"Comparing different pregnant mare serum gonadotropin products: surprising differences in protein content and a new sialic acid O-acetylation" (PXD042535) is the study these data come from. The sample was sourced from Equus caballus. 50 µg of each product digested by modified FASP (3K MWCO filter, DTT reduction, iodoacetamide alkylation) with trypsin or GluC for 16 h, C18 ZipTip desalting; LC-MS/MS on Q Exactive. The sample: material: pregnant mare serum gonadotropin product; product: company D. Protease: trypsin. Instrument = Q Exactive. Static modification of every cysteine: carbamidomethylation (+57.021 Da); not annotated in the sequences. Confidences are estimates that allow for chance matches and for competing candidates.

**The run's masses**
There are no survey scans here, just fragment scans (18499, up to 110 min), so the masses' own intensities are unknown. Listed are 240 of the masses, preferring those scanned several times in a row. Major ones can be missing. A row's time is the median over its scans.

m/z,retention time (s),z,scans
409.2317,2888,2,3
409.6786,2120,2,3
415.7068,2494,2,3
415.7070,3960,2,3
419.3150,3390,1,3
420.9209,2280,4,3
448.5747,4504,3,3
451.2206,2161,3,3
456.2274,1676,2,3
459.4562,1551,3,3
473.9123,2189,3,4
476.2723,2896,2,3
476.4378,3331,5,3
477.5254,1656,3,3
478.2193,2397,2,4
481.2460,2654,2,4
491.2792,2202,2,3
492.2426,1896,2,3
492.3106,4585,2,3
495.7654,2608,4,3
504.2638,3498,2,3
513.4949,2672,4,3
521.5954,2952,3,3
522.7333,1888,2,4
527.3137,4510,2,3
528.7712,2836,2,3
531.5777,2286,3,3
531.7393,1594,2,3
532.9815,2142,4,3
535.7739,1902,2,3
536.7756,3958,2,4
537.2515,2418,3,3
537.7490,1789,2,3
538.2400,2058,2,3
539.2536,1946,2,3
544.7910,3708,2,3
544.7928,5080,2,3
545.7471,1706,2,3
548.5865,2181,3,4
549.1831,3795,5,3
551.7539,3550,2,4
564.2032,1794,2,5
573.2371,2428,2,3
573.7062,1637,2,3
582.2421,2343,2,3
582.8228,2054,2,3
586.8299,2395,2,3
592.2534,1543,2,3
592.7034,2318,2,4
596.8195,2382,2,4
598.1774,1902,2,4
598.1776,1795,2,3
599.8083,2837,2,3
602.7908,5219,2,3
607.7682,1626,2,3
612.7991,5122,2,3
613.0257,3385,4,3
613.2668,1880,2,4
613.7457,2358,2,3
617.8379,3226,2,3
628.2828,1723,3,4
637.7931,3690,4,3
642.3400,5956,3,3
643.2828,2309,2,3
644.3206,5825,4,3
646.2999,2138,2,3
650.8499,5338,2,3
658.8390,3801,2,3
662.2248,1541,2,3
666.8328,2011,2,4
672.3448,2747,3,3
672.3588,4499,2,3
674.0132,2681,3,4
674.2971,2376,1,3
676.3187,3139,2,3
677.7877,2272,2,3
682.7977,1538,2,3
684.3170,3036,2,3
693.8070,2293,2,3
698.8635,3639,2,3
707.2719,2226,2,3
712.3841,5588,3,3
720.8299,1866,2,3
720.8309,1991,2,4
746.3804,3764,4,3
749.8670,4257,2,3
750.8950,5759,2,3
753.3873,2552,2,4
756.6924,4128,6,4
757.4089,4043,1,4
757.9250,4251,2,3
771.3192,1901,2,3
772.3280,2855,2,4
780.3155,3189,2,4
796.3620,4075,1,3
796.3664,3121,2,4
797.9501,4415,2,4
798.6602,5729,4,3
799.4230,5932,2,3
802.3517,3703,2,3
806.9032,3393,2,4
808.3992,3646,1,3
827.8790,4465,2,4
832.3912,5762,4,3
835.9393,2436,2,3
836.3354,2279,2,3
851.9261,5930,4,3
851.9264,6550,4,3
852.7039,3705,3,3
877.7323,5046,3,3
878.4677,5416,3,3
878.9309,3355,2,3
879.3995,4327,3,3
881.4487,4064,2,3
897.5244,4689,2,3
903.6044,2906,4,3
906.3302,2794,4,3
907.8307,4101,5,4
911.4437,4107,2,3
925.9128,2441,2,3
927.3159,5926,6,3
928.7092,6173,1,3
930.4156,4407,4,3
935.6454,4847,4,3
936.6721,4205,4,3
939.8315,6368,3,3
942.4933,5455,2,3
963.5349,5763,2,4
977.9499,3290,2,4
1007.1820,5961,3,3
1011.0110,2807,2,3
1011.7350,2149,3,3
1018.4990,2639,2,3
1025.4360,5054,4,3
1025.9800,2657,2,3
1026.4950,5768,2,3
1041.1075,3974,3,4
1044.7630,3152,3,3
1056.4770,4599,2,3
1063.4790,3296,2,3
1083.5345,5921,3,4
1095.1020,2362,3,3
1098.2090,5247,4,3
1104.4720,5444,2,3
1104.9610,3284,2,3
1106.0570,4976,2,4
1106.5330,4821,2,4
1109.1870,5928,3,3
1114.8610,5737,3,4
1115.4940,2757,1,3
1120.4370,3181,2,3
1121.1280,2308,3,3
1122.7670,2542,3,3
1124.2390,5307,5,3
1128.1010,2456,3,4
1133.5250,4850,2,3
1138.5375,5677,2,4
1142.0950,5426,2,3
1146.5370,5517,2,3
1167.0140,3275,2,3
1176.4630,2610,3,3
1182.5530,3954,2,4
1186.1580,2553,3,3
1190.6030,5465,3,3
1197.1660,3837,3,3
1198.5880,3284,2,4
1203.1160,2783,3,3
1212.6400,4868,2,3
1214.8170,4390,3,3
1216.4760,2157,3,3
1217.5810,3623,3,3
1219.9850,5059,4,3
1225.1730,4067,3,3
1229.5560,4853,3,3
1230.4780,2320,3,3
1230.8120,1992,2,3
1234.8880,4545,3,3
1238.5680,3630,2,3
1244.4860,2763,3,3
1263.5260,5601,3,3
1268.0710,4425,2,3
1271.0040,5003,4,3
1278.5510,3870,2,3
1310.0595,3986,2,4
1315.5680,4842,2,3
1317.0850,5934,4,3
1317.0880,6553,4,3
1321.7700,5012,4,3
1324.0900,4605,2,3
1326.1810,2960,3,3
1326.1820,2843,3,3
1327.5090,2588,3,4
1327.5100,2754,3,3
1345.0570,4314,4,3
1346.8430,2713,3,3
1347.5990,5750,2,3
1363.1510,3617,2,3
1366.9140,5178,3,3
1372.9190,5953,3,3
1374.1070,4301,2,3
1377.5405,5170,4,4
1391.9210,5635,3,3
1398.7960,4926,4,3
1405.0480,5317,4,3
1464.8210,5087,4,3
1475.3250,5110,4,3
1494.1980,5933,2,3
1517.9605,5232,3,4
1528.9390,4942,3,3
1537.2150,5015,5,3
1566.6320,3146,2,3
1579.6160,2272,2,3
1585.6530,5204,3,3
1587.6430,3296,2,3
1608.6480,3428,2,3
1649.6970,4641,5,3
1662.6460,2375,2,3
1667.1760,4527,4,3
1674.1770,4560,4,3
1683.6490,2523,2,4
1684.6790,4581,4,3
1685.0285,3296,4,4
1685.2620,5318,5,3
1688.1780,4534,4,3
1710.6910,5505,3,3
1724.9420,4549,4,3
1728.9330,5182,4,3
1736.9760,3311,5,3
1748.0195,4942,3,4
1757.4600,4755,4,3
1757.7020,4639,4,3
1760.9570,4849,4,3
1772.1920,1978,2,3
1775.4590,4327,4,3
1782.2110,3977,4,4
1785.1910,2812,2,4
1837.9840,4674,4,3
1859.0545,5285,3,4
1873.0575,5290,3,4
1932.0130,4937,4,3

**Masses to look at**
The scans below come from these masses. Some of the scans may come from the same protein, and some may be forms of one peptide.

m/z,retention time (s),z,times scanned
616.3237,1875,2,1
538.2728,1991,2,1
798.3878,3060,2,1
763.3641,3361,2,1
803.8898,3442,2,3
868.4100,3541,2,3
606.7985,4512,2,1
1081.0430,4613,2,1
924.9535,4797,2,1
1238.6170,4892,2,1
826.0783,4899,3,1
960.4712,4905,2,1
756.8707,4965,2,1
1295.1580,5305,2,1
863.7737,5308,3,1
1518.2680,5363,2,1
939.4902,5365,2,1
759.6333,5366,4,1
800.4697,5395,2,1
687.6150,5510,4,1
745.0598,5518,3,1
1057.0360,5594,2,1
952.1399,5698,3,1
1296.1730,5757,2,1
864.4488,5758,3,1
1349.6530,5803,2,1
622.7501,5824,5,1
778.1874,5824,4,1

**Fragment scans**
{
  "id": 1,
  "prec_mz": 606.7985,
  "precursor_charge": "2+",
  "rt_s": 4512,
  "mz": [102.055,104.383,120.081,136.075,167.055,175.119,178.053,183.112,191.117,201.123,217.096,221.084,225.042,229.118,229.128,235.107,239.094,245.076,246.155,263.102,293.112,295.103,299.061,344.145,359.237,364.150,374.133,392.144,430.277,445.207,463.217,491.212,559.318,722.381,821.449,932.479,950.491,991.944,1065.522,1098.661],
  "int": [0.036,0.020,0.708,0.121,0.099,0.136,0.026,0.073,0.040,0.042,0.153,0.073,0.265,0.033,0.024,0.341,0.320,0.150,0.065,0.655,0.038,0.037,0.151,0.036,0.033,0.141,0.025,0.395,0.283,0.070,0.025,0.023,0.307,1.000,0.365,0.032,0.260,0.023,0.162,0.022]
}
Annotated peaks:
y1	175.12
y2	246.16
y3	359.24
y4	430.28
y5	559.32
y6	722.38
y7	821.45
y8	950.49
y9	1065.52
b2	263.10
b3	392.14
b4	491.21
y2-NH3	229.13
y8-H2O	932.48
b3-H2O	374.13
a2	235.11
a3	364.15
a4	463.22
internal-EV-CO	201.12
internal-EV	229.12
internal-DE	245.08
internal-YE	293.11
internal-DEV	344.15
immonium E	102.06
immonium F	120.08
immonium Y	136.08
Ranking: {"FDEVYEALAR": 0.99}
Protein: Ectonucleotide pyrophosphatase/phosphodiesterase family member 5 (ENPP5, A0A3Q2HFH0)

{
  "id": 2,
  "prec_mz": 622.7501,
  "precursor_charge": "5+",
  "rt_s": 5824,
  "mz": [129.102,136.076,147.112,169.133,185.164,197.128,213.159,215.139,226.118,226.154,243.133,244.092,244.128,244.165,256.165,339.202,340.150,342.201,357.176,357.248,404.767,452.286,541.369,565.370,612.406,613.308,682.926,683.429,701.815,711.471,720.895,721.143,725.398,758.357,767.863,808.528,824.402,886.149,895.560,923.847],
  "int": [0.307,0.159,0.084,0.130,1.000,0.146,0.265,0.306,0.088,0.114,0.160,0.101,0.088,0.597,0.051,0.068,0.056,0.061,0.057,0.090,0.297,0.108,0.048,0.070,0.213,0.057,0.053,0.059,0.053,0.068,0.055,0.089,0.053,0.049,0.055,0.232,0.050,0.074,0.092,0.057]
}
Annotated peaks:
y1	147.11
y2	244.17
y3	357.25
y5	541.37
y6	612.41
y7	711.47
y8	808.53
y8++	404.77
y9	895.56
y13++	682.93
b2	213.16
b3	342.20
y1-H2O	129.10
y2-H2O	226.15
a2	185.16
internal-PV-CO	169.13
internal-PV	197.13
internal-IE-CO	215.14
internal-IE	243.13
internal-DQ	244.09
internal-DK	244.13
internal-AAI	256.17
internal-PVAA	339.20
internal-LDQ	357.18
internal-PVAAI	452.29
internal-PVAAIL	565.37
immonium Y	136.08
y13++ 13C	683.43
Ranking: {"VIELDQYLDKDHYILIDKSPVAAILPK": 0.90}
Protein: Ectonucleotide pyrophosphatase/phosphodiesterase family member 5 (ENPP5, A0A3Q2HFH0)

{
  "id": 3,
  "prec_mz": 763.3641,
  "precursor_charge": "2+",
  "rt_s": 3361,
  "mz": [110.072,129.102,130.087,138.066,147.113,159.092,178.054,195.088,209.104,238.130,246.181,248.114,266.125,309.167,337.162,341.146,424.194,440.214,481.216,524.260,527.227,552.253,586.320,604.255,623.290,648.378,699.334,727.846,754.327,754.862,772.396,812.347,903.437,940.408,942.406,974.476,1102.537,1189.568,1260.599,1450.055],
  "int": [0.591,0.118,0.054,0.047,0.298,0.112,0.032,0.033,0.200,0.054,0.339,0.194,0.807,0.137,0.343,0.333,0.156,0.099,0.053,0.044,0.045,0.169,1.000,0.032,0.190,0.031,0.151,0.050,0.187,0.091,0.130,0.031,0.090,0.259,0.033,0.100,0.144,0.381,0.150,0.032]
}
Annotated peaks:
y1	147.11
y2	246.18
y6	586.32
y7	772.40
y8	903.44
y9	974.48
y11	1102.54
y12	1189.57
y13	1260.60
y14++	699.33
y15++	727.85
b3	266.13
b4	337.16
b5	424.19
b6	481.22
b7	552.25
b8	623.29
b9	754.33
b10	940.41
y1-H2O	129.10
y1-NH3	130.09
b3-H2O	248.11
a3	238.13
a4	309.17
a7	524.26
internal-GH	195.09
internal-HA	209.10
internal-PGAD	341.15
internal-PGADV	440.21
immonium H	110.07
immonium W	159.09
Ranking: {"AGHASGAAMWPGADVK": 0.99}
Protein: Ectonucleotide pyrophosphatase/phosphodiesterase family member 5 (ENPP5, A0A3Q2HFH0)

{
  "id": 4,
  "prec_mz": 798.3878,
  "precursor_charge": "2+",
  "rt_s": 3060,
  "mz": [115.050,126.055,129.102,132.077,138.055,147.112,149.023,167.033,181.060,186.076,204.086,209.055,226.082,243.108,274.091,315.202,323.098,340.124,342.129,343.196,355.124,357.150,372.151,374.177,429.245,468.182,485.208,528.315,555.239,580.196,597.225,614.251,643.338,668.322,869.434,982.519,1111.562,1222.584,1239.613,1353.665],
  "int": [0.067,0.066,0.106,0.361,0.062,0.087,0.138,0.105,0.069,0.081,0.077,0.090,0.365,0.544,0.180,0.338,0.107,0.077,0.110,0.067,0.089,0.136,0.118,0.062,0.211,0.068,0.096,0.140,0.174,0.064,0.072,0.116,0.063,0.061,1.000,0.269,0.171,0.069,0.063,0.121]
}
Annotated peaks:
y1	147.11
y3	315.20
y4	429.25
y5	528.32
y6	643.34
y8	869.43
y9	982.52
y10	1111.56
y11	1239.61
y12	1353.67
b2	243.11
b3	357.15
b4	485.21
b5	614.25
y1-H2O	129.10
y11-NH3	1222.58
y12-H2O++	668.32
b2-NH3	226.08
b3-NH3	340.12
b4-NH3	468.18
b5-NH3	597.23
internal-PED	342.13
internal-NQE	372.15
internal-PEDVN	555.24
Ranking: {"NQNQELPEDVNPAK": 0.99}
Protein: Villin-1 (AVIL, F7DP13)

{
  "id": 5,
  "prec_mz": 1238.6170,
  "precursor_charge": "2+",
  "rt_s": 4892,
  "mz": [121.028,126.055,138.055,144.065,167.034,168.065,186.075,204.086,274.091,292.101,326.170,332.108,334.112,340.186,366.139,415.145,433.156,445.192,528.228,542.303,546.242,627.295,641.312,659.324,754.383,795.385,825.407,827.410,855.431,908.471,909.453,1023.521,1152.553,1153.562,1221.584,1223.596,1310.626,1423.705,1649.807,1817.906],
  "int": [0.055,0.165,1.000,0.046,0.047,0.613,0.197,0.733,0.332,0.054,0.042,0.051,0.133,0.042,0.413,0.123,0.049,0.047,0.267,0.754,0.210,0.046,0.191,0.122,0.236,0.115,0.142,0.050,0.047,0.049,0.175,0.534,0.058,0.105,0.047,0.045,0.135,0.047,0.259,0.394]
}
Annotated peaks:
y6	542.30
y8	754.38
y9	855.43
y11	1023.52
y12	1152.55
y13	1223.60
y14	1310.63
y15	1423.71
y17	1649.81
y17++	825.41
y19	1817.91
y19++	909.45
b4	445.19
b5	546.24
b6	659.32
b8	827.41
b5-H2O	528.23
b6-H2O	641.31
internal-SDE	332.11
internal-PEL	340.19
internal-SDET	433.16
internal-PELSAE	627.30
Ranking: {"LSDETLPAPELSAEPATPDPAAGAR": 0.99}
Protein: Alpha-1-B glycoprotein (A1BG, F6VJR6)

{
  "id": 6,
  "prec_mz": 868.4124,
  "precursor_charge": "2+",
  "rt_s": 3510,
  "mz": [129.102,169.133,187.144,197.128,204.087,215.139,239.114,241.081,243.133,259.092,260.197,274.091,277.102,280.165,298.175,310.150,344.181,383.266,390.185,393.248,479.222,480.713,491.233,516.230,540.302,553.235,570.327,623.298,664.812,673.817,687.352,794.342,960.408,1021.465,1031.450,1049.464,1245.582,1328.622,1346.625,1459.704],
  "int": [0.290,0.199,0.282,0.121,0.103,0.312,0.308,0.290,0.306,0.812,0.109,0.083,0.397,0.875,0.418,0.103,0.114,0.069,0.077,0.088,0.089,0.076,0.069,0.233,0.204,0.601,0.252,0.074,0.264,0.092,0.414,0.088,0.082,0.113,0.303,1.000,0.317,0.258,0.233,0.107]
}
Annotated peaks:
y2	277.10
y3	390.19
y4	491.23
y6	687.35
b2	239.11
b3	310.15
b6	553.24
b9	794.34
b12	1049.46
b14	1245.58
b14++	623.30
b15	1346.63
b15++	673.82
b16	1459.70
y2-H2O	259.09
b11-H2O	960.41
b11-H2O++	480.71
b12-H2O	1031.45
b12-H2O++	516.23
b15-H2O	1328.62
b15-H2O++	664.81
a12	1021.47
internal-PV-CO	169.13
internal-TI-CO	187.14
internal-PV	197.13
internal-TI	215.14
internal-IE	243.13
internal-PVT-H2O	280.17
internal-PVT	298.18
internal-TIE	344.18
internal-PVTIE	540.30
Ranking: {"THAAGDPSGPSAPVTIEE": 0.90}
Protein: Alpha-1-B glycoprotein (A1BG, F6VJR6)

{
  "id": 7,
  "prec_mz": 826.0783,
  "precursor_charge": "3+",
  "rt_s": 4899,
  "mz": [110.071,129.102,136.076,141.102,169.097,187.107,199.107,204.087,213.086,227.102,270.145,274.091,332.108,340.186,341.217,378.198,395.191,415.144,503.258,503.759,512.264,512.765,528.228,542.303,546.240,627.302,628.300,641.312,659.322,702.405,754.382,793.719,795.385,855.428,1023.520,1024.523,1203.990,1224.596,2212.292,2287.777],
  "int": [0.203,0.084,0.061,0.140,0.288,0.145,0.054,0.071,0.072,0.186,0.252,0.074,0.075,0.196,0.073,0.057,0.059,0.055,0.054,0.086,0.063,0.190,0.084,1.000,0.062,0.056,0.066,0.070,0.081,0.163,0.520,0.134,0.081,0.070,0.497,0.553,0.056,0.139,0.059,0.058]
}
Same neutral mass as scan 5, at another charge and at about the same time. Recurring here: scan 5's b5, b6, y6, y8, y9 and y11.
Annotated peaks:
y6	542.30
y8	754.38
y9	855.43
y11	1023.52
y11++	512.26
b5	546.24
b6	659.32
y11-H2O++	503.26
b5-H2O	528.23
b6-H2O	641.31
internal-PA-CO	141.10
internal-PA	169.10
internal-TP	199.11
internal-PD	213.09
internal-PE	227.10
internal-PAT	270.15
internal-SDE	332.11
internal-PEL	340.19
internal-PAPE	395.19
y11 13C	1024.52
Ranking: {"LSDETLPAPELSAEPATPDPAAGAR": 0.90}
Protein: Alpha-1-B glycoprotein (A1BG, F6VJR6)

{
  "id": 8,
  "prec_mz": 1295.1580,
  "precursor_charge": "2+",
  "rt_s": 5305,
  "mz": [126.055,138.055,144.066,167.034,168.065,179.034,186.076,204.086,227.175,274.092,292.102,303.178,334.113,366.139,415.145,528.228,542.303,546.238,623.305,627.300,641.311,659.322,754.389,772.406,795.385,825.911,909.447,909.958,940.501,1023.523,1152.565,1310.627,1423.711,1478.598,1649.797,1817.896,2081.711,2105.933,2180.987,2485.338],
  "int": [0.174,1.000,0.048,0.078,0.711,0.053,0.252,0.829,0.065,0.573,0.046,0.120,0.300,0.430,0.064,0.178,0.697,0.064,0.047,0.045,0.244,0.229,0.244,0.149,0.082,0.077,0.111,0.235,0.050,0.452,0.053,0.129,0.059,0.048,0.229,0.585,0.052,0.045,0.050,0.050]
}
Against scan 5, the neutral mass is about 113.08 Da heavier. Shared peaks include scan 5's y8, y11, y12, y14, y15, y17, y19 and y19++. Shifted by that mass: scan 5's b5 to 659.32 (b6 here), b6 to 772.41 (b7 here), b8 to 940.50 (b9 here).
Annotated peaks:
y3	303.18
y6	542.30
y8	754.39
y11	1023.52
y12	1152.57
y14	1310.63
y15	1423.71
y17	1649.80
y19	1817.90
y19++	909.45
b2	227.18
b6	659.32
b7	772.41
b9	940.50
b6-H2O	641.31
internal-PELSAE	627.30
Ranking: {"LLSDETLPAPELSAEPATPDPAAGAR": 0.90}
Protein: Alpha-1-B glycoprotein (A1BG, F6VJR6)

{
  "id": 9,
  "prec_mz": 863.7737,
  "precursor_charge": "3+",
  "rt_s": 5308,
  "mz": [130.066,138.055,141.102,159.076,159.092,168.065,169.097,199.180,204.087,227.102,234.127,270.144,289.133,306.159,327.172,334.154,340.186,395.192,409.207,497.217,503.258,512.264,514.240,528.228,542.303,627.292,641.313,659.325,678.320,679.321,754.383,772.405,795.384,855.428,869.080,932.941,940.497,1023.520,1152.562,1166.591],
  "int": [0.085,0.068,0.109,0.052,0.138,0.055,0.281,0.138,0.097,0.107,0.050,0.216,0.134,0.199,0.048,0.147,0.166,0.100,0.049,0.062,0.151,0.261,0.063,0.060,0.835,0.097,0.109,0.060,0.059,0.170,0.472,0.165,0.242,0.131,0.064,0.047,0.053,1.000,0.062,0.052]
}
The same neutral mass as scan 8, at another charge and at about the same time. The peaks in common include that scan's b6, b7, b9, y6, y8, y11 and y12.
Annotated peaks:
y6	542.30
y8	754.38
y9	855.43
y11	1023.52
y11++	512.26
y12	1152.56
b6	659.33
b7	772.41
b9	940.50
b11	1166.59
y11-H2O++	503.26
b6-H2O	641.31
a2	199.18
internal-PA-CO	141.10
internal-SA	159.08
internal-PA	169.10
internal-PE	227.10
internal-PAT	270.14
internal-PEL	340.19
internal-PAPE	395.19
internal-PELSAE	627.29
Ranking: {"LLSDETLPAPELSAEPATPDPAAGAR": 0.90}
Protein: Alpha-1-B glycoprotein (A1BG, F6VJR6)

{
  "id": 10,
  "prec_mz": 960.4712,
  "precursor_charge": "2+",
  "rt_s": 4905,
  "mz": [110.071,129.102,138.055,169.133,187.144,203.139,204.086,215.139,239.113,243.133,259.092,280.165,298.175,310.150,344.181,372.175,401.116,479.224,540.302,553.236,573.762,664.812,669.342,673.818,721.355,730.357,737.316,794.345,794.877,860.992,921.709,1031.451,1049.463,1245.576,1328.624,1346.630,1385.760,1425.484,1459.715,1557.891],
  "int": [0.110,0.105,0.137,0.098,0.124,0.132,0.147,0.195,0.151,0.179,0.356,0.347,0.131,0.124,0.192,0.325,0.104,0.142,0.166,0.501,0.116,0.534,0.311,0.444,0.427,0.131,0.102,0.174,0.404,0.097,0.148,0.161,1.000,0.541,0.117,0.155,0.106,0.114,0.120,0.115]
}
Compared with scan 6, the neutral mass is about 184.12 Da heavier. The peaks in common include scan 6's b3, b6, b9, b12, b14, b15, b15++ and b16.
Annotated peaks:
y2	203.14
b2	239.11
b3	310.15
b6	553.24
b8	737.32
b9	794.35
b12	1049.46
b13++	573.76
b14	1245.58
b15	1346.63
b15++	673.82
b16	1459.72
b16++	730.36
b17++	794.88
b12-H2O	1031.45
b15-H2O	1328.62
b15-H2O++	664.81
b16-H2O++	721.36
internal-TI-CO	187.14
internal-TI	215.14
internal-IE	243.13
internal-EE	259.09
internal-PVT-H2O	280.17
internal-PVT	298.18
internal-TIE	344.18
internal-IEE	372.18
internal-PVTIE	540.30
internal-PVTIEE	669.34
immonium H	110.07
Ranking: {"THAAGDPSGPSAPVTIEELA": 0.99}
Protein: Alpha-1-B glycoprotein (A1BG, F6VJR6)

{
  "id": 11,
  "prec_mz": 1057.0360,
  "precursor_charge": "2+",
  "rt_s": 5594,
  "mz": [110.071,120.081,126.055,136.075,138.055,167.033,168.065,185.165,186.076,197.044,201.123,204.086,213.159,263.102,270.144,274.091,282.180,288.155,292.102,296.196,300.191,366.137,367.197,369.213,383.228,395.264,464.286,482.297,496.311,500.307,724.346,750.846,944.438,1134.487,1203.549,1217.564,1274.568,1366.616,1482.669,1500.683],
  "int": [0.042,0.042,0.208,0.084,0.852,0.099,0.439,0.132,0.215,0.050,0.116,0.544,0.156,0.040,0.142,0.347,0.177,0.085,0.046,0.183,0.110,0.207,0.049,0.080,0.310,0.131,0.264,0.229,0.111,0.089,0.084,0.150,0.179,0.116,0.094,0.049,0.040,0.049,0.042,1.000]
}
Annotated peaks:
y3	367.20
y6	724.35
y8	944.44
y11	1217.56
y14	1500.68
y14++	750.85
b2	213.16
b3	300.19
b5	500.31
y14-H2O	1482.67
b3-H2O	282.18
b4-H2O	395.26
b5-H2O	482.30
a2	185.17
internal-SLS-H2O	270.14
internal-SLS	288.16
immonium Y	136.08
Ranking: {"IVSLSLPEGSSVGYLEDGYK": 0.90}
Protein: Signaling lymphocytic activation molecule (SLAMF1, A0A9L0RHN5)

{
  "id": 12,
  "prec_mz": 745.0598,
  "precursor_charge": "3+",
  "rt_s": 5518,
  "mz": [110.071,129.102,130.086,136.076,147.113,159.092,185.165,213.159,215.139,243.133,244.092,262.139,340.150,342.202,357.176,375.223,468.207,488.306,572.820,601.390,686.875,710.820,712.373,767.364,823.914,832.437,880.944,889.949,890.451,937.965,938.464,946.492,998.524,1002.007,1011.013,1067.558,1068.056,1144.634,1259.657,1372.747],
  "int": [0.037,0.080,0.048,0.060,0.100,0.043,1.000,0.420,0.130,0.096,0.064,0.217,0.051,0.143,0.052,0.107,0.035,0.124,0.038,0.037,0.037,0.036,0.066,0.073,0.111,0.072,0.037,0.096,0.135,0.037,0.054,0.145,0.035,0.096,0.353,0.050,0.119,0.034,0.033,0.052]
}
Against scan 2, the neutral mass is about 876.56 Da lighter. The peaks in common include scan 2's b2, b3 and y1.
Annotated peaks:
y1	147.11
y2	262.14
y3	375.22
y4	488.31
y5	601.39
y9	1144.63
y9++	572.82
y10	1259.66
y11	1372.75
y11++	686.88
y13++	832.44
y14++	889.95
y15++	946.49
y16++	1011.01
y17++	1067.56
b2	213.16
b3	342.20
y1-H2O	129.10
y1-NH3	130.09
y8-H2O	998.52
y14-H2O++	880.94
y16-H2O++	1002.01
a2	185.17
internal-IE-CO	215.14
internal-IE	243.13
internal-DQ	244.09
internal-LDQ	357.18
immonium H	110.07
immonium Y	136.08
y14++ 13C	890.45
y17++ 13C	1068.06
Ranking: {"VIELDQYLDKDHYILIDK": 0.90}
Protein: Ectonucleotide pyrophosphatase/phosphodiesterase family member 5 (ENPP5, A0A3Q2HFH0)

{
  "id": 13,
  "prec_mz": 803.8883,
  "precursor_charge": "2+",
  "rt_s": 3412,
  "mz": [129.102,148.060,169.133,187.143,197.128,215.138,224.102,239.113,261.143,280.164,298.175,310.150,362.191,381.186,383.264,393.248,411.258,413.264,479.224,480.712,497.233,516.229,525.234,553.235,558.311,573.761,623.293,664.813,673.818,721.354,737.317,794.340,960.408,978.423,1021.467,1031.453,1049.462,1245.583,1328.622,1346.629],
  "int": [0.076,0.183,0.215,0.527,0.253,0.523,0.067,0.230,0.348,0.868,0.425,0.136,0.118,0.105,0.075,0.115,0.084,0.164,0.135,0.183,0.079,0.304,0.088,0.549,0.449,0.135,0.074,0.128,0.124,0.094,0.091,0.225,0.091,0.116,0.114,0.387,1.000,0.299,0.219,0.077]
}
Compared with scan 6, the neutral mass is about 129.05 Da lighter. Recurring here: that scan's b3, b6, b9, b12, b14, b14++, b15 and b15++. Shifted by that mass: scan 6's y2 to 148.06 (y1 here), y3 to 261.14 (y2 here), y4 to 362.19 (y3 here), y6 to 558.31 (y5 here).
Annotated peaks:
y1	148.06
y2	261.14
y3	362.19
y5	558.31
b2	239.11
b3	310.15
b4	381.19
b6	553.24
b8	737.32
b9	794.34
b11	978.42
b12	1049.46
b12++	525.23
b13++	573.76
b14	1245.58
b14++	623.29
b15	1346.63
b15++	673.82
b11-H2O	960.41
b11-H2O++	480.71
b12-H2O	1031.45
b12-H2O++	516.23
b15-H2O	1328.62
b15-H2O++	664.81
b16-H2O++	721.35
a12	1021.47
internal-PV-CO	169.13
internal-TI-CO	187.14
internal-PV	197.13
internal-TI	215.14
internal-PVT-H2O	280.16
internal-PVT	298.18
internal-PVTI	411.26
internal-PSGPSA	497.23
Ranking: {"THAAGDPSGPSAPVTIE": 0.99}
Protein: Alpha-1-B glycoprotein (A1BG, F6VJR6)

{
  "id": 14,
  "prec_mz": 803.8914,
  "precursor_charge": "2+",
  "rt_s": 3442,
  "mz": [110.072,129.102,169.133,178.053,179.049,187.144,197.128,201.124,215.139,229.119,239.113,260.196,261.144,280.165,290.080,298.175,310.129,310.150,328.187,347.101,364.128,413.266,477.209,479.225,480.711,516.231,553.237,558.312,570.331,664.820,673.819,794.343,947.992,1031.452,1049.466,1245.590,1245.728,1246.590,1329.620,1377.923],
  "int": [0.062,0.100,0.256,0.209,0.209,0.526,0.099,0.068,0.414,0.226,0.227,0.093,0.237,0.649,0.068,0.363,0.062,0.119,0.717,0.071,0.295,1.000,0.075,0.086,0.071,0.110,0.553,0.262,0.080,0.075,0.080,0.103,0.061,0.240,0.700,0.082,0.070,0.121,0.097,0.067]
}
The same precursor as scan 13. The peaks in common include scan 13's b3, b6, b9, b12, b14, b15++, y2 and y5.
Annotated peaks:
y2	261.14
y5	558.31
b2	239.11
b3	310.15
b6	553.24
b9	794.34
b12	1049.47
b14	1245.59
b15++	673.82
b11-H2O++	480.71
b12-H2O	1031.45
b12-H2O++	516.23
b15-H2O++	664.82
internal-PVT-H2O	280.17
internal-PVT	298.18
immonium H	110.07
b14 13C	1246.59
Ranking: {"THAAGDPSGPSAPVTIE": 0.90}
Protein: Alpha-1-B glycoprotein (A1BG, F6VJR6)

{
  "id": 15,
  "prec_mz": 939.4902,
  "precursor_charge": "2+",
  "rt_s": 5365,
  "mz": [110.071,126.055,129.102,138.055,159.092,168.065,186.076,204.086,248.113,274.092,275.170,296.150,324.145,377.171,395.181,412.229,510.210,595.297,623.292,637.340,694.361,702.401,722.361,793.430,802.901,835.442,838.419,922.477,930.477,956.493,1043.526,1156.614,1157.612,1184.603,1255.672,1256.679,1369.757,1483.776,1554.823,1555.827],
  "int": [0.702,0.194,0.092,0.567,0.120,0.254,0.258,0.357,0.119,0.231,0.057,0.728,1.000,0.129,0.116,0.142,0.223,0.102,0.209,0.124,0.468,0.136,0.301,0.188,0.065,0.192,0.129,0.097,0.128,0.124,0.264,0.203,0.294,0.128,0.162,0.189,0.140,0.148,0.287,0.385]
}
Annotated peaks:
y3	275.17
y4	412.23
y6	637.34
y7	694.36
y8	793.43
y9	956.49
y10	1043.53
y11	1156.61
y12	1255.67
y14	1483.78
y15	1554.82
b2	324.15
b3	395.18
b4	510.21
b5	623.29
b6	722.36
b7	835.44
b8	922.48
b10	1184.60
y1-H2O	129.10
b3-H2O	377.17
a2	296.15
a5	595.30
precursor-H2O++	930.48
immonium H	110.07
immonium W	159.09
y12 13C	1256.68
y15 13C	1555.83
Ranking: {"HWADLVLSYVGPQHAGK": 0.99}
Protein: Alpha-1-B glycoprotein (A1BG, F6VJR6)

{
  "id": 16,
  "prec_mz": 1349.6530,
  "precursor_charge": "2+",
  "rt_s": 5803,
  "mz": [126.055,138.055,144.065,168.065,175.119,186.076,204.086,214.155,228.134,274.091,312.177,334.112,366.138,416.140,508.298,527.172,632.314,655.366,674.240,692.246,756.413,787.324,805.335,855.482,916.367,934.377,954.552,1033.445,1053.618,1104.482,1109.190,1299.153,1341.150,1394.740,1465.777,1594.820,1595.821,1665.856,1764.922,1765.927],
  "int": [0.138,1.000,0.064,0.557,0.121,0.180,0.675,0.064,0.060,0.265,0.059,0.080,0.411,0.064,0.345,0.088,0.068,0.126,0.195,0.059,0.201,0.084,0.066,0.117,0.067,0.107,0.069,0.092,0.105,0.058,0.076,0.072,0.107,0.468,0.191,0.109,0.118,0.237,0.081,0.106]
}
Annotated peaks:
y1	175.12
y2	312.18
y4	508.30
y5	655.37
y6	756.41
y7	855.48
y8	954.55
y9	1053.62
y12	1394.74
y13	1465.78
y14	1594.82
y15	1665.86
y16	1764.92
b6	692.25
b7	805.34
b8	934.38
b9	1033.45
b10	1104.48
b5-H2O	527.17
b6-H2O	674.24
b7-H2O	787.32
b8-H2O	916.37
internal-GDDQ	416.14
y14 13C	1595.82
y16 13C	1765.93
Ranking: {"EGDDQFLEVAEAPEDVVVTFPVHR": 0.99}
Protein: Alpha-1-B glycoprotein (A1BG, F6VJR6)

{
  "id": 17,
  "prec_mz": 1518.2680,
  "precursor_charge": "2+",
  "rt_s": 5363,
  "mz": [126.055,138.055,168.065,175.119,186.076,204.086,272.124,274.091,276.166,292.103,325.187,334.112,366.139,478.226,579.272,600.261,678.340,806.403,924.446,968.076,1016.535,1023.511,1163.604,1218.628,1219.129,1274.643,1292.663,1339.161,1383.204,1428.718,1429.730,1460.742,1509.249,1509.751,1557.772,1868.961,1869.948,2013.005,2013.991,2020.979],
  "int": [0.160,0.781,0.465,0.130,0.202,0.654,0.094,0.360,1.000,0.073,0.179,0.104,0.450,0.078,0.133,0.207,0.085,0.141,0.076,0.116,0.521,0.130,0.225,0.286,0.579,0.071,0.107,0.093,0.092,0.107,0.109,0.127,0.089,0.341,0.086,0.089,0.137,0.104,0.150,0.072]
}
Annotated peaks:
y1	175.12
y2	276.17
y4	478.23
y5	579.27
y6	678.34
y8	806.40
y10	1016.54
y11	1163.60
y13	1428.72
y14	1557.77
y17	1868.96
y19	2013.01
y23++	1218.63
y28++	1460.74
b3	272.12
b6	600.26
b9	924.45
b10	1023.51
y12-NH3	1274.64
precursor-H2O++	1509.25
precursor-NH3++	1509.75
internal-PVQ	325.19
y23++ 13C	1219.13
y13 13C	1429.73
Ranking: {"DGVAQEPVQVGSPTIEHQFPLGAVTSDTR": 0.90}
Protein: Alpha-1-B glycoprotein (A1BG, F6VJR6)

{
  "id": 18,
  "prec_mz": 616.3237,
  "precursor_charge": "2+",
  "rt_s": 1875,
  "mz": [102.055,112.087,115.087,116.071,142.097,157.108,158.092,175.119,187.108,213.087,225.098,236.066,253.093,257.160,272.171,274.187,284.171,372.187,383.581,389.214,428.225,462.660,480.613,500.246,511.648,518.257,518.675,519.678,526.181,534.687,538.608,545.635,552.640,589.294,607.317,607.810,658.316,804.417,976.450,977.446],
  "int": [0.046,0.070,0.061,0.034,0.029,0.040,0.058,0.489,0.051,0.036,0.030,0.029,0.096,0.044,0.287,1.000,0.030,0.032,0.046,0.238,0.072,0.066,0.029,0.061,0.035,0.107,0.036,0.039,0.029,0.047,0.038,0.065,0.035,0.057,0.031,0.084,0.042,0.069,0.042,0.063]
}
Annotated peaks:
y1	175.12
y8	804.42
b4	428.23
b6	658.32
y1-H2O	157.11
y1-NH3	158.09
precursor-H2O++	607.32
precursor-NH3++	607.81
immonium E	102.06
immonium R-NH3	112.09
Ranking: {"RVGDTEASAVAR": 0.80}
Protein: Alpha-1-B glycoprotein (A1BG, F6VJR6), if the peptide is right

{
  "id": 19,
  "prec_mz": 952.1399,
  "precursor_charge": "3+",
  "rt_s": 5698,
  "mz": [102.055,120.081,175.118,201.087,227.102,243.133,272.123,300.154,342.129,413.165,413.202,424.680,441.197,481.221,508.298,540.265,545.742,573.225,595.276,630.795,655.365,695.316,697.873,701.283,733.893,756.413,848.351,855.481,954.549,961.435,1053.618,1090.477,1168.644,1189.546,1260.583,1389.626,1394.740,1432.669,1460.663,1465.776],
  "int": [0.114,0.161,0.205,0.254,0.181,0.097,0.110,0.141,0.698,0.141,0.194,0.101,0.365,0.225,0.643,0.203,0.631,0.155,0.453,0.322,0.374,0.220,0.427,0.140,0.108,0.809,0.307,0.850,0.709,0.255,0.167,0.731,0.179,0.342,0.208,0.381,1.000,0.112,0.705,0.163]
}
Compared with scan 16, the neutral mass is about 156.11 Da heavier. Recurring here: that scan's y4, y5, y6, y7, y8, y9, y12 and y13. Shifted by that mass: scan 16's b6 to 848.35 (b7 here), b7 to 961.44 (b8 here), b8 to 1090.48 (b9 here), b9 to 1189.55 (b10 here), b10 to 1260.58 (b11 here).
Annotated peaks:
y1	175.12
y4	508.30
y5	655.37
y6	756.41
y7	855.48
y8	954.55
y9	1053.62
y10	1168.64
y12	1394.74
y12++	697.87
y13	1465.78
b5	573.23
b6	701.28
b7	848.35
b7++	424.68
b8	961.44
b8++	481.22
b9	1090.48
b9++	545.74
b10	1189.55
b10++	595.28
b11	1260.58
b11++	630.80
b12	1389.63
b12++	695.32
b13	1460.66
a13	1432.67
internal-AE	201.09
internal-PE	227.10
internal-LE	243.13
internal-AEA	272.12
internal-EVA	300.15
internal-PED	342.13
internal-APED	413.17
internal-PEDV	441.20
internal-PEDVV	540.27
immonium E	102.06
immonium F	120.08
Ranking: {"REGDDQFLEVAEAPEDVVVTFPVHR": 0.99}
Protein: Alpha-1-B glycoprotein (A1BG, F6VJR6)

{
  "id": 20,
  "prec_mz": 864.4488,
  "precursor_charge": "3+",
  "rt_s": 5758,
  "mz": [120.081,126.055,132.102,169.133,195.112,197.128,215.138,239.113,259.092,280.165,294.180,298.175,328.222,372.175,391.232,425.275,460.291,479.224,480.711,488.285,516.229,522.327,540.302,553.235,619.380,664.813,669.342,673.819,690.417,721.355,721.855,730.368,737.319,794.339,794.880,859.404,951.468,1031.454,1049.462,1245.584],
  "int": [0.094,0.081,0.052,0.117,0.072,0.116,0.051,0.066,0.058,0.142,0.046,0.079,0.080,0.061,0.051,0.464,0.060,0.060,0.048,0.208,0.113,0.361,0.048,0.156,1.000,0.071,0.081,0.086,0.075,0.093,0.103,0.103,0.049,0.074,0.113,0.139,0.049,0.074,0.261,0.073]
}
Relative to scan 10, the neutral mass is about 671.40 Da heavier. The peaks in common include that scan's b6, b8, b9, b12, b14, b15++, b16++ and b17++.
Annotated peaks:
y1	132.10
y3	328.22
y4	425.28
y5	522.33
y6	619.38
y7	690.42
b2	239.11
b6	553.24
b8	737.32
b9	794.34
b12	1049.46
b14	1245.58
b15++	673.82
b16++	730.37
b17++	794.88
b18++	859.40
b20++	951.47
b11-H2O++	480.71
b12-H2O	1031.45
b12-H2O++	516.23
b15-H2O++	664.81
b16-H2O++	721.36
internal-PV-CO	169.13
internal-PP	195.11
internal-PV	197.13
internal-TI	215.14
internal-EE	259.09
internal-PVT-H2O	280.17
internal-PPV	294.18
internal-PVT	298.18
internal-IEE	372.18
internal-PPPV	391.23
internal-PPPPV	488.29
internal-PVTIE	540.30
internal-PVTIEE	669.34
b16-H2O++ 13C	721.86
Ranking: {"THAAGDPSGPSAPVTIEELAAPPPPVL": 0.99}
Protein: Alpha-1-B glycoprotein (A1BG, F6VJR6)

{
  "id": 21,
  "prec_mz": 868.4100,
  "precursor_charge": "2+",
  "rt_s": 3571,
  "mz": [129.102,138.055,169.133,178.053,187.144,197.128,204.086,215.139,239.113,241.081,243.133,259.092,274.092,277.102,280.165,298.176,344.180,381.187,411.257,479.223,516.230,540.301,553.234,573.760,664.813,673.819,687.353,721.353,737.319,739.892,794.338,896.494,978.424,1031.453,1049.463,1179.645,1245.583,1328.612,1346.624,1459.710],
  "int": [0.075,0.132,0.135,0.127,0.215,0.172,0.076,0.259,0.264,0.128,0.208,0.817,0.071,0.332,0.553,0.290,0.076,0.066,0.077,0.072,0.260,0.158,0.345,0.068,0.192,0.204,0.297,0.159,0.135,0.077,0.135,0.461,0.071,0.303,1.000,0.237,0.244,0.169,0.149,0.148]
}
Same precursor as scan 6. The peaks in common include that scan's b9, b12, b14, b15, b15++, b16, y2 and y6.
Annotated peaks:
y2	277.10
y6	687.35
b2	239.11
b4	381.19
b6	553.23
b8	737.32
b9	794.34
b11	978.42
b12	1049.46
b13++	573.76
b14	1245.58
b15	1346.62
b15++	673.82
b16	1459.71
y2-H2O	259.09
b12-H2O	1031.45
b12-H2O++	516.23
b15-H2O	1328.61
b15-H2O++	664.81
b16-H2O++	721.35
internal-PV-CO	169.13
internal-TI-CO	187.14
internal-PV	197.13
internal-TI	215.14
internal-IE	243.13
internal-PVT-H2O	280.17
internal-PVT	298.18
internal-TIE	344.18
internal-PVTI	411.26
internal-PVTIE	540.30
Ranking: {"THAAGDPSGPSAPVTIEE": 0.99}
Protein: Alpha-1-B glycoprotein (A1BG, F6VJR6)

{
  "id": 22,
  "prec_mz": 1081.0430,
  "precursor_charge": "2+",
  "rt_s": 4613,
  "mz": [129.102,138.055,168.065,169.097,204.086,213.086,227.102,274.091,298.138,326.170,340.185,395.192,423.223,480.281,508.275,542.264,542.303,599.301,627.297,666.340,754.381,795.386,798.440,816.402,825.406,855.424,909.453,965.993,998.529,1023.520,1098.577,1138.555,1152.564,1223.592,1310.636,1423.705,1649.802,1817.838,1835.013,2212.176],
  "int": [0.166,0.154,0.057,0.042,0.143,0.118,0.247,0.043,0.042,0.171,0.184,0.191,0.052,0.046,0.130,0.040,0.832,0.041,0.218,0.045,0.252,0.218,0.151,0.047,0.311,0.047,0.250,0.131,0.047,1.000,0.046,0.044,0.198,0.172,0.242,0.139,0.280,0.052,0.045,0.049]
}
Against scan 7, the neutral mass is about 315.14 Da lighter. The peaks in common include that scan's y6, y8, y9 and y11.
Annotated peaks:
y6	542.30
y8	754.38
y9	855.42
y11	1023.52
y12	1152.56
y13	1223.59
y14	1310.64
y15	1423.71
y17	1649.80
y17++	825.41
y19++	909.45
y20++	965.99
b11	1138.56
y17-H2O++	816.40
b2-H2O	213.09
b3-H2O	326.17
b4-H2O	423.22
internal-PA	169.10
internal-PE	227.10
internal-APE	298.14
internal-PEL	340.19
internal-PAPE	395.19
internal-PAPEL	508.28
internal-PELSAE	627.30
Ranking: {"ETLPAPELSAEPATPDPAAGAR": 0.99}
Protein: Alpha-1-B glycoprotein (A1BG, F6VJR6)

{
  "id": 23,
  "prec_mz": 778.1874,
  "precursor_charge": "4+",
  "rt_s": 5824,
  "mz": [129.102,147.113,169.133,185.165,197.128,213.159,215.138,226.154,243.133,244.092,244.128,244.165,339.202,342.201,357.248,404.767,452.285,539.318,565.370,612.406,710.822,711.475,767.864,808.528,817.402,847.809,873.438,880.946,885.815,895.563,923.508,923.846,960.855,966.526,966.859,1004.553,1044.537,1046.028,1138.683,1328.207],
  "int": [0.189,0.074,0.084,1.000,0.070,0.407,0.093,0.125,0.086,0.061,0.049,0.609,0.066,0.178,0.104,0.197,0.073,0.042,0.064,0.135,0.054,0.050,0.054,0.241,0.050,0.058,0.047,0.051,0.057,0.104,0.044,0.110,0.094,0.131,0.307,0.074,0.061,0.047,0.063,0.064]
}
Same neutral mass as scan 2, in a different charge state and at about the same time. Shared peaks include that scan's y1, y2, y3, y6, y7, y8, y8++ and y9.
Annotated peaks:
y1	147.11
y2	244.17
y3	357.25
y6	612.41
y7	711.48
y8	808.53
y8++	404.77
y9	895.56
y11	1138.68
y23+++	885.82
y24+++	923.51
y25+++	966.53
b2	213.16
b3	342.20
b14++	873.44
y1-H2O	129.10
y2-H2O	226.15
a2	185.17
internal-PV-CO	169.13
internal-PV	197.13
internal-IE-CO	215.14
internal-IE	243.13
internal-DQ	244.09
internal-DK	244.13
internal-PVAA	339.20
internal-PVAAI	452.29
internal-PVAAIL	565.37
y24+++ 13C	923.85
y25+++ 13C	966.86
Ranking: {"VIELDQYLDKDHYILIDKSPVAAILPK": 0.90}
Protein: Ectonucleotide pyrophosphatase/phosphodiesterase family member 5 (ENPP5, A0A3Q2HFH0)

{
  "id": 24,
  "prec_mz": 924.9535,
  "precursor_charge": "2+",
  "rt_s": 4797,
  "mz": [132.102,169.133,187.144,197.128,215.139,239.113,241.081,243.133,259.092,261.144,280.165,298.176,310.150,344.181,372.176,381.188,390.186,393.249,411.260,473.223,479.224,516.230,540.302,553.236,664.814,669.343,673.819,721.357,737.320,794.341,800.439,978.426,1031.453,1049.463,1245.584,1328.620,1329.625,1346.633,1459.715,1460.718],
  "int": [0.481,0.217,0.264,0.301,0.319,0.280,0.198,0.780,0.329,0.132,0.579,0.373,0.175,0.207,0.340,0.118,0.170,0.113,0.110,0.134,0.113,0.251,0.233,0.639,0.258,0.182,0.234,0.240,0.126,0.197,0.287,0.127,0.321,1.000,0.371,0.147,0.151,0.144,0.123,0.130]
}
Relative to scan 10, this peptide measures about 71.04 Da lighter. Shared peaks include scan 10's b6, b8, b9, b12, b14, b15, b15++ and b16. Shifted by that mass: scan 10's y2 to 132.10 (y1 here).
Annotated peaks:
y1	132.10
y2	261.14
y3	390.19
y7	800.44
b2	239.11
b3	310.15
b4	381.19
b6	553.24
b8	737.32
b9	794.34
b11	978.43
b12	1049.46
b14	1245.58
b15	1346.63
b15++	673.82
b16	1459.72
y2-H2O	243.13
y3-H2O	372.18
b12-H2O	1031.45
b12-H2O++	516.23
b15-H2O	1328.62
b15-H2O++	664.81
b16-H2O++	721.36
internal-PV-CO	169.13
internal-TI-CO	187.14
internal-PV	197.13
internal-TI	215.14
internal-EE-H2O	241.08
internal-EE	259.09
internal-PVT-H2O	280.17
internal-PVT	298.18
internal-TIE	344.18
internal-PVTI	411.26
internal-TIEE	473.22
internal-PVTIE	540.30
internal-PVTIEE	669.34
b15-H2O 13C	1329.63
b16 13C	1460.72
Ranking: {"THAAGDPSGPSAPVTIEEL": 0.99}
Protein: Alpha-1-B glycoprotein (A1BG, F6VJR6)

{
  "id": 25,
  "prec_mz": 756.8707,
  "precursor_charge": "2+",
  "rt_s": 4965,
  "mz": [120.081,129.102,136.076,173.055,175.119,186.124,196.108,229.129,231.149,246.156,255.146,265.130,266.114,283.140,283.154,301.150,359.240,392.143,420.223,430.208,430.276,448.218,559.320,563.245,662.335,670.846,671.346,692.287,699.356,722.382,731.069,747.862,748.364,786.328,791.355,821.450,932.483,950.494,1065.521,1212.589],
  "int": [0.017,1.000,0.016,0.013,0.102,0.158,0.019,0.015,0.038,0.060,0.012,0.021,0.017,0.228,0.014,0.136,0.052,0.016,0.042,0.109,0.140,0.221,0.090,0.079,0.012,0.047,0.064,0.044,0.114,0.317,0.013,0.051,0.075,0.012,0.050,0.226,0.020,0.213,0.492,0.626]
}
Against scan 1, the neutral mass is about 300.14 Da heavier. Recurring here: that scan's y2, y3, y4, y5, y6, y7, y8 and y9. Shifted by that mass: that scan's b2 to 563.25 (b5 here), b3 to 692.29 (b6 here), b4 to 791.36 (b7 here).
Annotated peaks:
y1	175.12
y2	246.16
y3	359.24
y4	430.28
y5	559.32
y6	722.38
y7	821.45
y8	950.49
y9	1065.52
y10	1212.59
y11++	670.85
y12++	699.36
b2	173.06
b3	301.15
b4	448.22
b5	563.25
b6	692.29
b7	791.36
y2-NH3	229.13
y8-H2O	932.48
y11-NH3++	662.34
b3-H2O	283.14
b4-H2O	430.21
a4	420.22
precursor-H2O++	747.86
internal-GK	186.12
internal-FDE	392.14
immonium F	120.08
immonium Y	136.08
y11++ 13C	671.35
precursor-H2O++ 13C	748.36
Ranking: {"DGKFDEVYEALAR": 0.99}
Protein: Ectonucleotide pyrophosphatase/phosphodiesterase family member 5 (ENPP5, A0A3Q2HFH0)

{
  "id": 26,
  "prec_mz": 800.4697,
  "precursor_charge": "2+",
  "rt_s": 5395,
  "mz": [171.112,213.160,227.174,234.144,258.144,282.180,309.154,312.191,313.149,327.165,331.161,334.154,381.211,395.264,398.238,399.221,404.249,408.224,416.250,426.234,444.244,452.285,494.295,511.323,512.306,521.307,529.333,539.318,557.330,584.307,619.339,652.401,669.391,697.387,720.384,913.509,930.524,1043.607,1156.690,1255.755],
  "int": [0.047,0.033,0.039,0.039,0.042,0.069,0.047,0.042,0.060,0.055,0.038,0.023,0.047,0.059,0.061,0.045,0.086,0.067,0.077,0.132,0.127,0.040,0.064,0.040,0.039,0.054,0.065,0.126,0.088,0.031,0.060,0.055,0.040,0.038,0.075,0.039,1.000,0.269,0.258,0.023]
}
Annotated peaks:
y2	234.14
y4	404.25
y6	619.34
y7	720.38
y9	930.52
y10	1043.61
y11	1156.69
y12	1255.76
b2	171.11
b3	258.14
b5	444.24
b6	557.33
b4-H2O	327.17
b5-H2O	426.23
b6-H2O	539.32
b7-H2O	652.40
a5	416.25
a6	529.33
internal-VL	213.16
internal-LL	227.17
internal-PLT	312.19
internal-GSSV	331.16
internal-PLTS	399.22
Ranking: {"LGSSVLLPLTSQGISK": 0.99}
Protein: Signaling lymphocytic activation molecule (SLAMF1, A0A9L0RHN5)

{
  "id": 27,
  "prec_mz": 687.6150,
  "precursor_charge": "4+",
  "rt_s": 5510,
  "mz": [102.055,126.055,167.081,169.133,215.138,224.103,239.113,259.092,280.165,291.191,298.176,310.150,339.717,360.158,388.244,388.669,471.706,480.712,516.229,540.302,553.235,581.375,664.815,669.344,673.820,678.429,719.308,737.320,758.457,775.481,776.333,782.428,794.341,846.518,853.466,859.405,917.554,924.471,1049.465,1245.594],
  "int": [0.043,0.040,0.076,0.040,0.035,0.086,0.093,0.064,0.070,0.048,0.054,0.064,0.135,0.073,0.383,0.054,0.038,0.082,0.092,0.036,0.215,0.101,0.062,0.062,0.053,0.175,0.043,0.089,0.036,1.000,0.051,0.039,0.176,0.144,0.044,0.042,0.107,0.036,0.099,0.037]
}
Against scan 20, the neutral mass is about 156.11 Da heavier. Shared peaks include that scan's b2, b6, b8, b9, b12, b14, b15++ and b18++. Moved by the same mass: that scan's y4 to 581.38 (y5 here), y5 to 678.43 (y6 here), y6 to 775.48 (y7 here), y7 to 846.52 (y8 here).
Annotated peaks:
y5	581.38
y5++	291.19
y6	678.43
y6++	339.72
y7	775.48
y7++	388.24
y8	846.52
y9	917.55
b2	239.11
b3	310.15
b6	553.24
b8	737.32
b9	794.34
b12	1049.47
b14	1245.59
b15++	673.82
b18++	859.41
y7-NH3	758.46
b8-H2O	719.31
b8-H2O++	360.16
b9-H2O	776.33
b9-H2O++	388.67
b11-H2O++	480.71
b12-H2O++	516.23
b15-H2O++	664.82
internal-TI	215.14
internal-EE	259.09
internal-PVT-H2O	280.17
internal-PVT	298.18
internal-PVTIE	540.30
internal-PVTIEE	669.34
immonium E	102.06
Ranking: {"THAAGDPSGPSAPVTIEELAAPPPPVLR": 0.99}
Protein: Alpha-1-B glycoprotein (A1BG, F6VJR6)

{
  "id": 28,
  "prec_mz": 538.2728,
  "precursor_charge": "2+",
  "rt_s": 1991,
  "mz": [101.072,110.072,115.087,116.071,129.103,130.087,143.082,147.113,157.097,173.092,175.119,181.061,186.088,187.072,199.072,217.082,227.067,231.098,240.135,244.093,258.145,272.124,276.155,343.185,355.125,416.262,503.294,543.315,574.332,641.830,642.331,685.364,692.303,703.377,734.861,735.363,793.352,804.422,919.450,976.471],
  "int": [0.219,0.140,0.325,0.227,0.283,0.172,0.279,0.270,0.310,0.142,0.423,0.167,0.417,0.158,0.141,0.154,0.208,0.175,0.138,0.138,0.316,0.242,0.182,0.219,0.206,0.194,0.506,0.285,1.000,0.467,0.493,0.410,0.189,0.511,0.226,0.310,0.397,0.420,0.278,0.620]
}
Annotated peaks:
y1	175.12
y4	416.26
y5	503.29
y6	574.33
y7	703.38
y8	804.42
y9	919.45
y10	976.47
b2	157.10
b3	272.12
y7-H2O	685.36
y7-H2O++	343.19
a2	129.10
internal-DT-H2O	199.07
internal-DT	217.08
internal-TE	231.10
internal-SAV-H2O	240.14
internal-SAV	258.15
Ranking: {"VGDTEASAVAR": 0.99}
Protein: Alpha-1-B glycoprotein (A1BG, F6VJR6)

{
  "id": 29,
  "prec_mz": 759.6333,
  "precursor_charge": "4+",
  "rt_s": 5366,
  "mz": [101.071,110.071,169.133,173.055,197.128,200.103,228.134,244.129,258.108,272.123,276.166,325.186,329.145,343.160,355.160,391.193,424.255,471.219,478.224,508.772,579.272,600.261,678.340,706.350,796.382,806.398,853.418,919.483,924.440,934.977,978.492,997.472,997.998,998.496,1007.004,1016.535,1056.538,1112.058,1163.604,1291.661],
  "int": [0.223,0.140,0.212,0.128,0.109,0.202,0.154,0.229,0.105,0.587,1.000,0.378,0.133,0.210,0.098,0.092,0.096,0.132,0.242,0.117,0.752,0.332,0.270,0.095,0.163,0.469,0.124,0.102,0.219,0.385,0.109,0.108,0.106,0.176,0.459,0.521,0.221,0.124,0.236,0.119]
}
Same neutral mass as scan 17, in a different charge state and at about the same time. The peaks in common include that scan's b9, y2, y4, y5, y6, y8, y10 and y11.
Annotated peaks:
y2	276.17
y3	391.19
y4	478.22
y5	579.27
y6	678.34
y8	806.40
y9	919.48
y10	1016.54
y10++	508.77
y11	1163.60
y12	1291.66
y17++	934.98
y18++	978.49
y19++	1007.00
y20++	1056.54
b2	173.06
b3	272.12
b4	343.16
b5	471.22
b6	600.26
b8	796.38
b9	924.44
y13-NH3++	706.35
y19-H2O++	998.00
y19-NH3++	998.50
y21-NH3++	1112.06
a3	244.13
internal-PV-CO	169.13
internal-PV	197.13
internal-AQ	200.10
internal-VQ	228.13
internal-QE	258.11
internal-PVQ	325.19
internal-AQE	329.15
internal-QEP	355.16
internal-PVQV	424.26
immonium Q	101.07
immonium H	110.07
Ranking: {"DGVAQEPVQVGSPTIEHQFPLGAVTSDTR": 0.99}
Protein: Alpha-1-B glycoprotein (A1BG, F6VJR6)

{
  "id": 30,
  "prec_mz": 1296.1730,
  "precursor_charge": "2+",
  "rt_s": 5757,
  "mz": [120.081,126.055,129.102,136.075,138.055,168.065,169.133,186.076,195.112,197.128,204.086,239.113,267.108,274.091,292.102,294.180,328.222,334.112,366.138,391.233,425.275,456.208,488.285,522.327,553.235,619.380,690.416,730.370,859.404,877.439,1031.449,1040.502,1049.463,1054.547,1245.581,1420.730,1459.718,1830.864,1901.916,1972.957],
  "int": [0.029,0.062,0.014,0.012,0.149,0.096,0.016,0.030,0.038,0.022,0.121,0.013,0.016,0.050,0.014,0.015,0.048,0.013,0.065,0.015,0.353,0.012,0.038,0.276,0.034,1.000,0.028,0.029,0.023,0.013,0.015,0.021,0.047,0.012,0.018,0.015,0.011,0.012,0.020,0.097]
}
The same neutral mass as scan 20, at another charge and at about the same time. The peaks in common include that scan's b12, b14, b18++, y3, y4, y5, y6 and y7.
Annotated peaks:
y3	328.22
y4	425.28
y5	522.33
y6	619.38
y7	690.42
b2	239.11
b6	553.24
b12	1049.46
b14	1245.58
b16	1459.72
b18++	859.40
b20	1901.92
b21	1972.96
b12-H2O	1031.45
internal-PV-CO	169.13
internal-PP	195.11
internal-PV	197.13
internal-PPV	294.18
internal-PPPV	391.23
internal-PPPPV	488.29
Ranking: {"THAAGDPSGPSAPVTIEELAAPPPPVL": 0.90}
Protein: Alpha-1-B glycoprotein (A1BG, F6VJR6)

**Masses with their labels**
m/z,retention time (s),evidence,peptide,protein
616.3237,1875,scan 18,RVGDTEASAVAR (uncertain),"A1BG, if the peptide is right"
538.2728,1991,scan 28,VGDTEASAVAR,A1BG
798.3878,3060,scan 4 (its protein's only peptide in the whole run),NQNQELPEDVNPAK,AVIL (rests on one peptide)
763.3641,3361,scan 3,AGHASGAAMWPGADVK,ENPP5
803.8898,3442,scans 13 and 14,THAAGDPSGPSAPVTIE,A1BG
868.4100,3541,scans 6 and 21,THAAGDPSGPSAPVTIEE,A1BG
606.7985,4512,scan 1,FDEVYEALAR,ENPP5
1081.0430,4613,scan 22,ETLPAPELSAEPATPDPAAGAR,A1BG
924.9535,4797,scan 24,THAAGDPSGPSAPVTIEEL,A1BG
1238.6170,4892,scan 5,LSDETLPAPELSAEPATPDPAAGAR,A1BG
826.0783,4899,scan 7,LSDETLPAPELSAEPATPDPAAGAR,A1BG
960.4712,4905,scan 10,THAAGDPSGPSAPVTIEELA,A1BG
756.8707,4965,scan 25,DGKFDEVYEALAR,ENPP5
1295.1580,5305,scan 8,LLSDETLPAPELSAEPATPDPAAGAR,A1BG
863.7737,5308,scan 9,LLSDETLPAPELSAEPATPDPAAGAR,A1BG
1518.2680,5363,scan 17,DGVAQEPVQVGSPTIEHQFPLGAVTSDTR,A1BG
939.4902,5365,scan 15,HWADLVLSYVGPQHAGK,A1BG
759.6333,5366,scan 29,DGVAQEPVQVGSPTIEHQFPLGAVTSDTR,A1BG
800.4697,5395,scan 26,LGSSVLLPLTSQGISK,SLAMF1
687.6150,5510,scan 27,THAAGDPSGPSAPVTIEELAAPPPPVLR,A1BG
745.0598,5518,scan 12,VIELDQYLDKDHYILIDK,ENPP5
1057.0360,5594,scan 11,IVSLSLPEGSSVGYLEDGYK,SLAMF1
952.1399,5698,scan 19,REGDDQFLEVAEAPEDVVVTFPVHR,A1BG
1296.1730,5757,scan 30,THAAGDPSGPSAPVTIEELAAPPPPVL,A1BG
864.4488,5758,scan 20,THAAGDPSGPSAPVTIEELAAPPPPVL,A1BG
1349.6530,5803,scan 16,EGDDQFLEVAEAPEDVVVTFPVHR,A1BG
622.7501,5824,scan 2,VIELDQYLDKDHYILIDKSPVAAILPK,ENPP5
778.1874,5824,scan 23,VIELDQYLDKDHYILIDKSPVAAILPK,ENPP5

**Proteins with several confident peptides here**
- Scans 1, 2, 3, 12, 23 and 25: 5 peptides of Ectonucleotide pyrophosphatase/phosphodiesterase family member 5 (ENPP5, A0A3Q2HFH0). These scans cover residues 130-145 and 249-288 of its 477 residues.
- Scans 5, 6, 7, 8, 9, 10, 13, 14, 15, 16, 17, 19, 20, 21, 22, 24, 27, 28, 29 and 30: 14 peptides of Alpha-1-B glycoprotein (A1BG, F6VJR6). These scans cover residues 63-91, 155-179, 189-216, 305-330, 447-457 and 462-478 of its 506 residues. Scan 18 may belong here too.
- Scans 11 and 26: 2 peptides of Signaling lymphocytic activation molecule (SLAMF1, A0A9L0RHN5). These scans cover residues 39-54 and 78-97 of its 338 residues.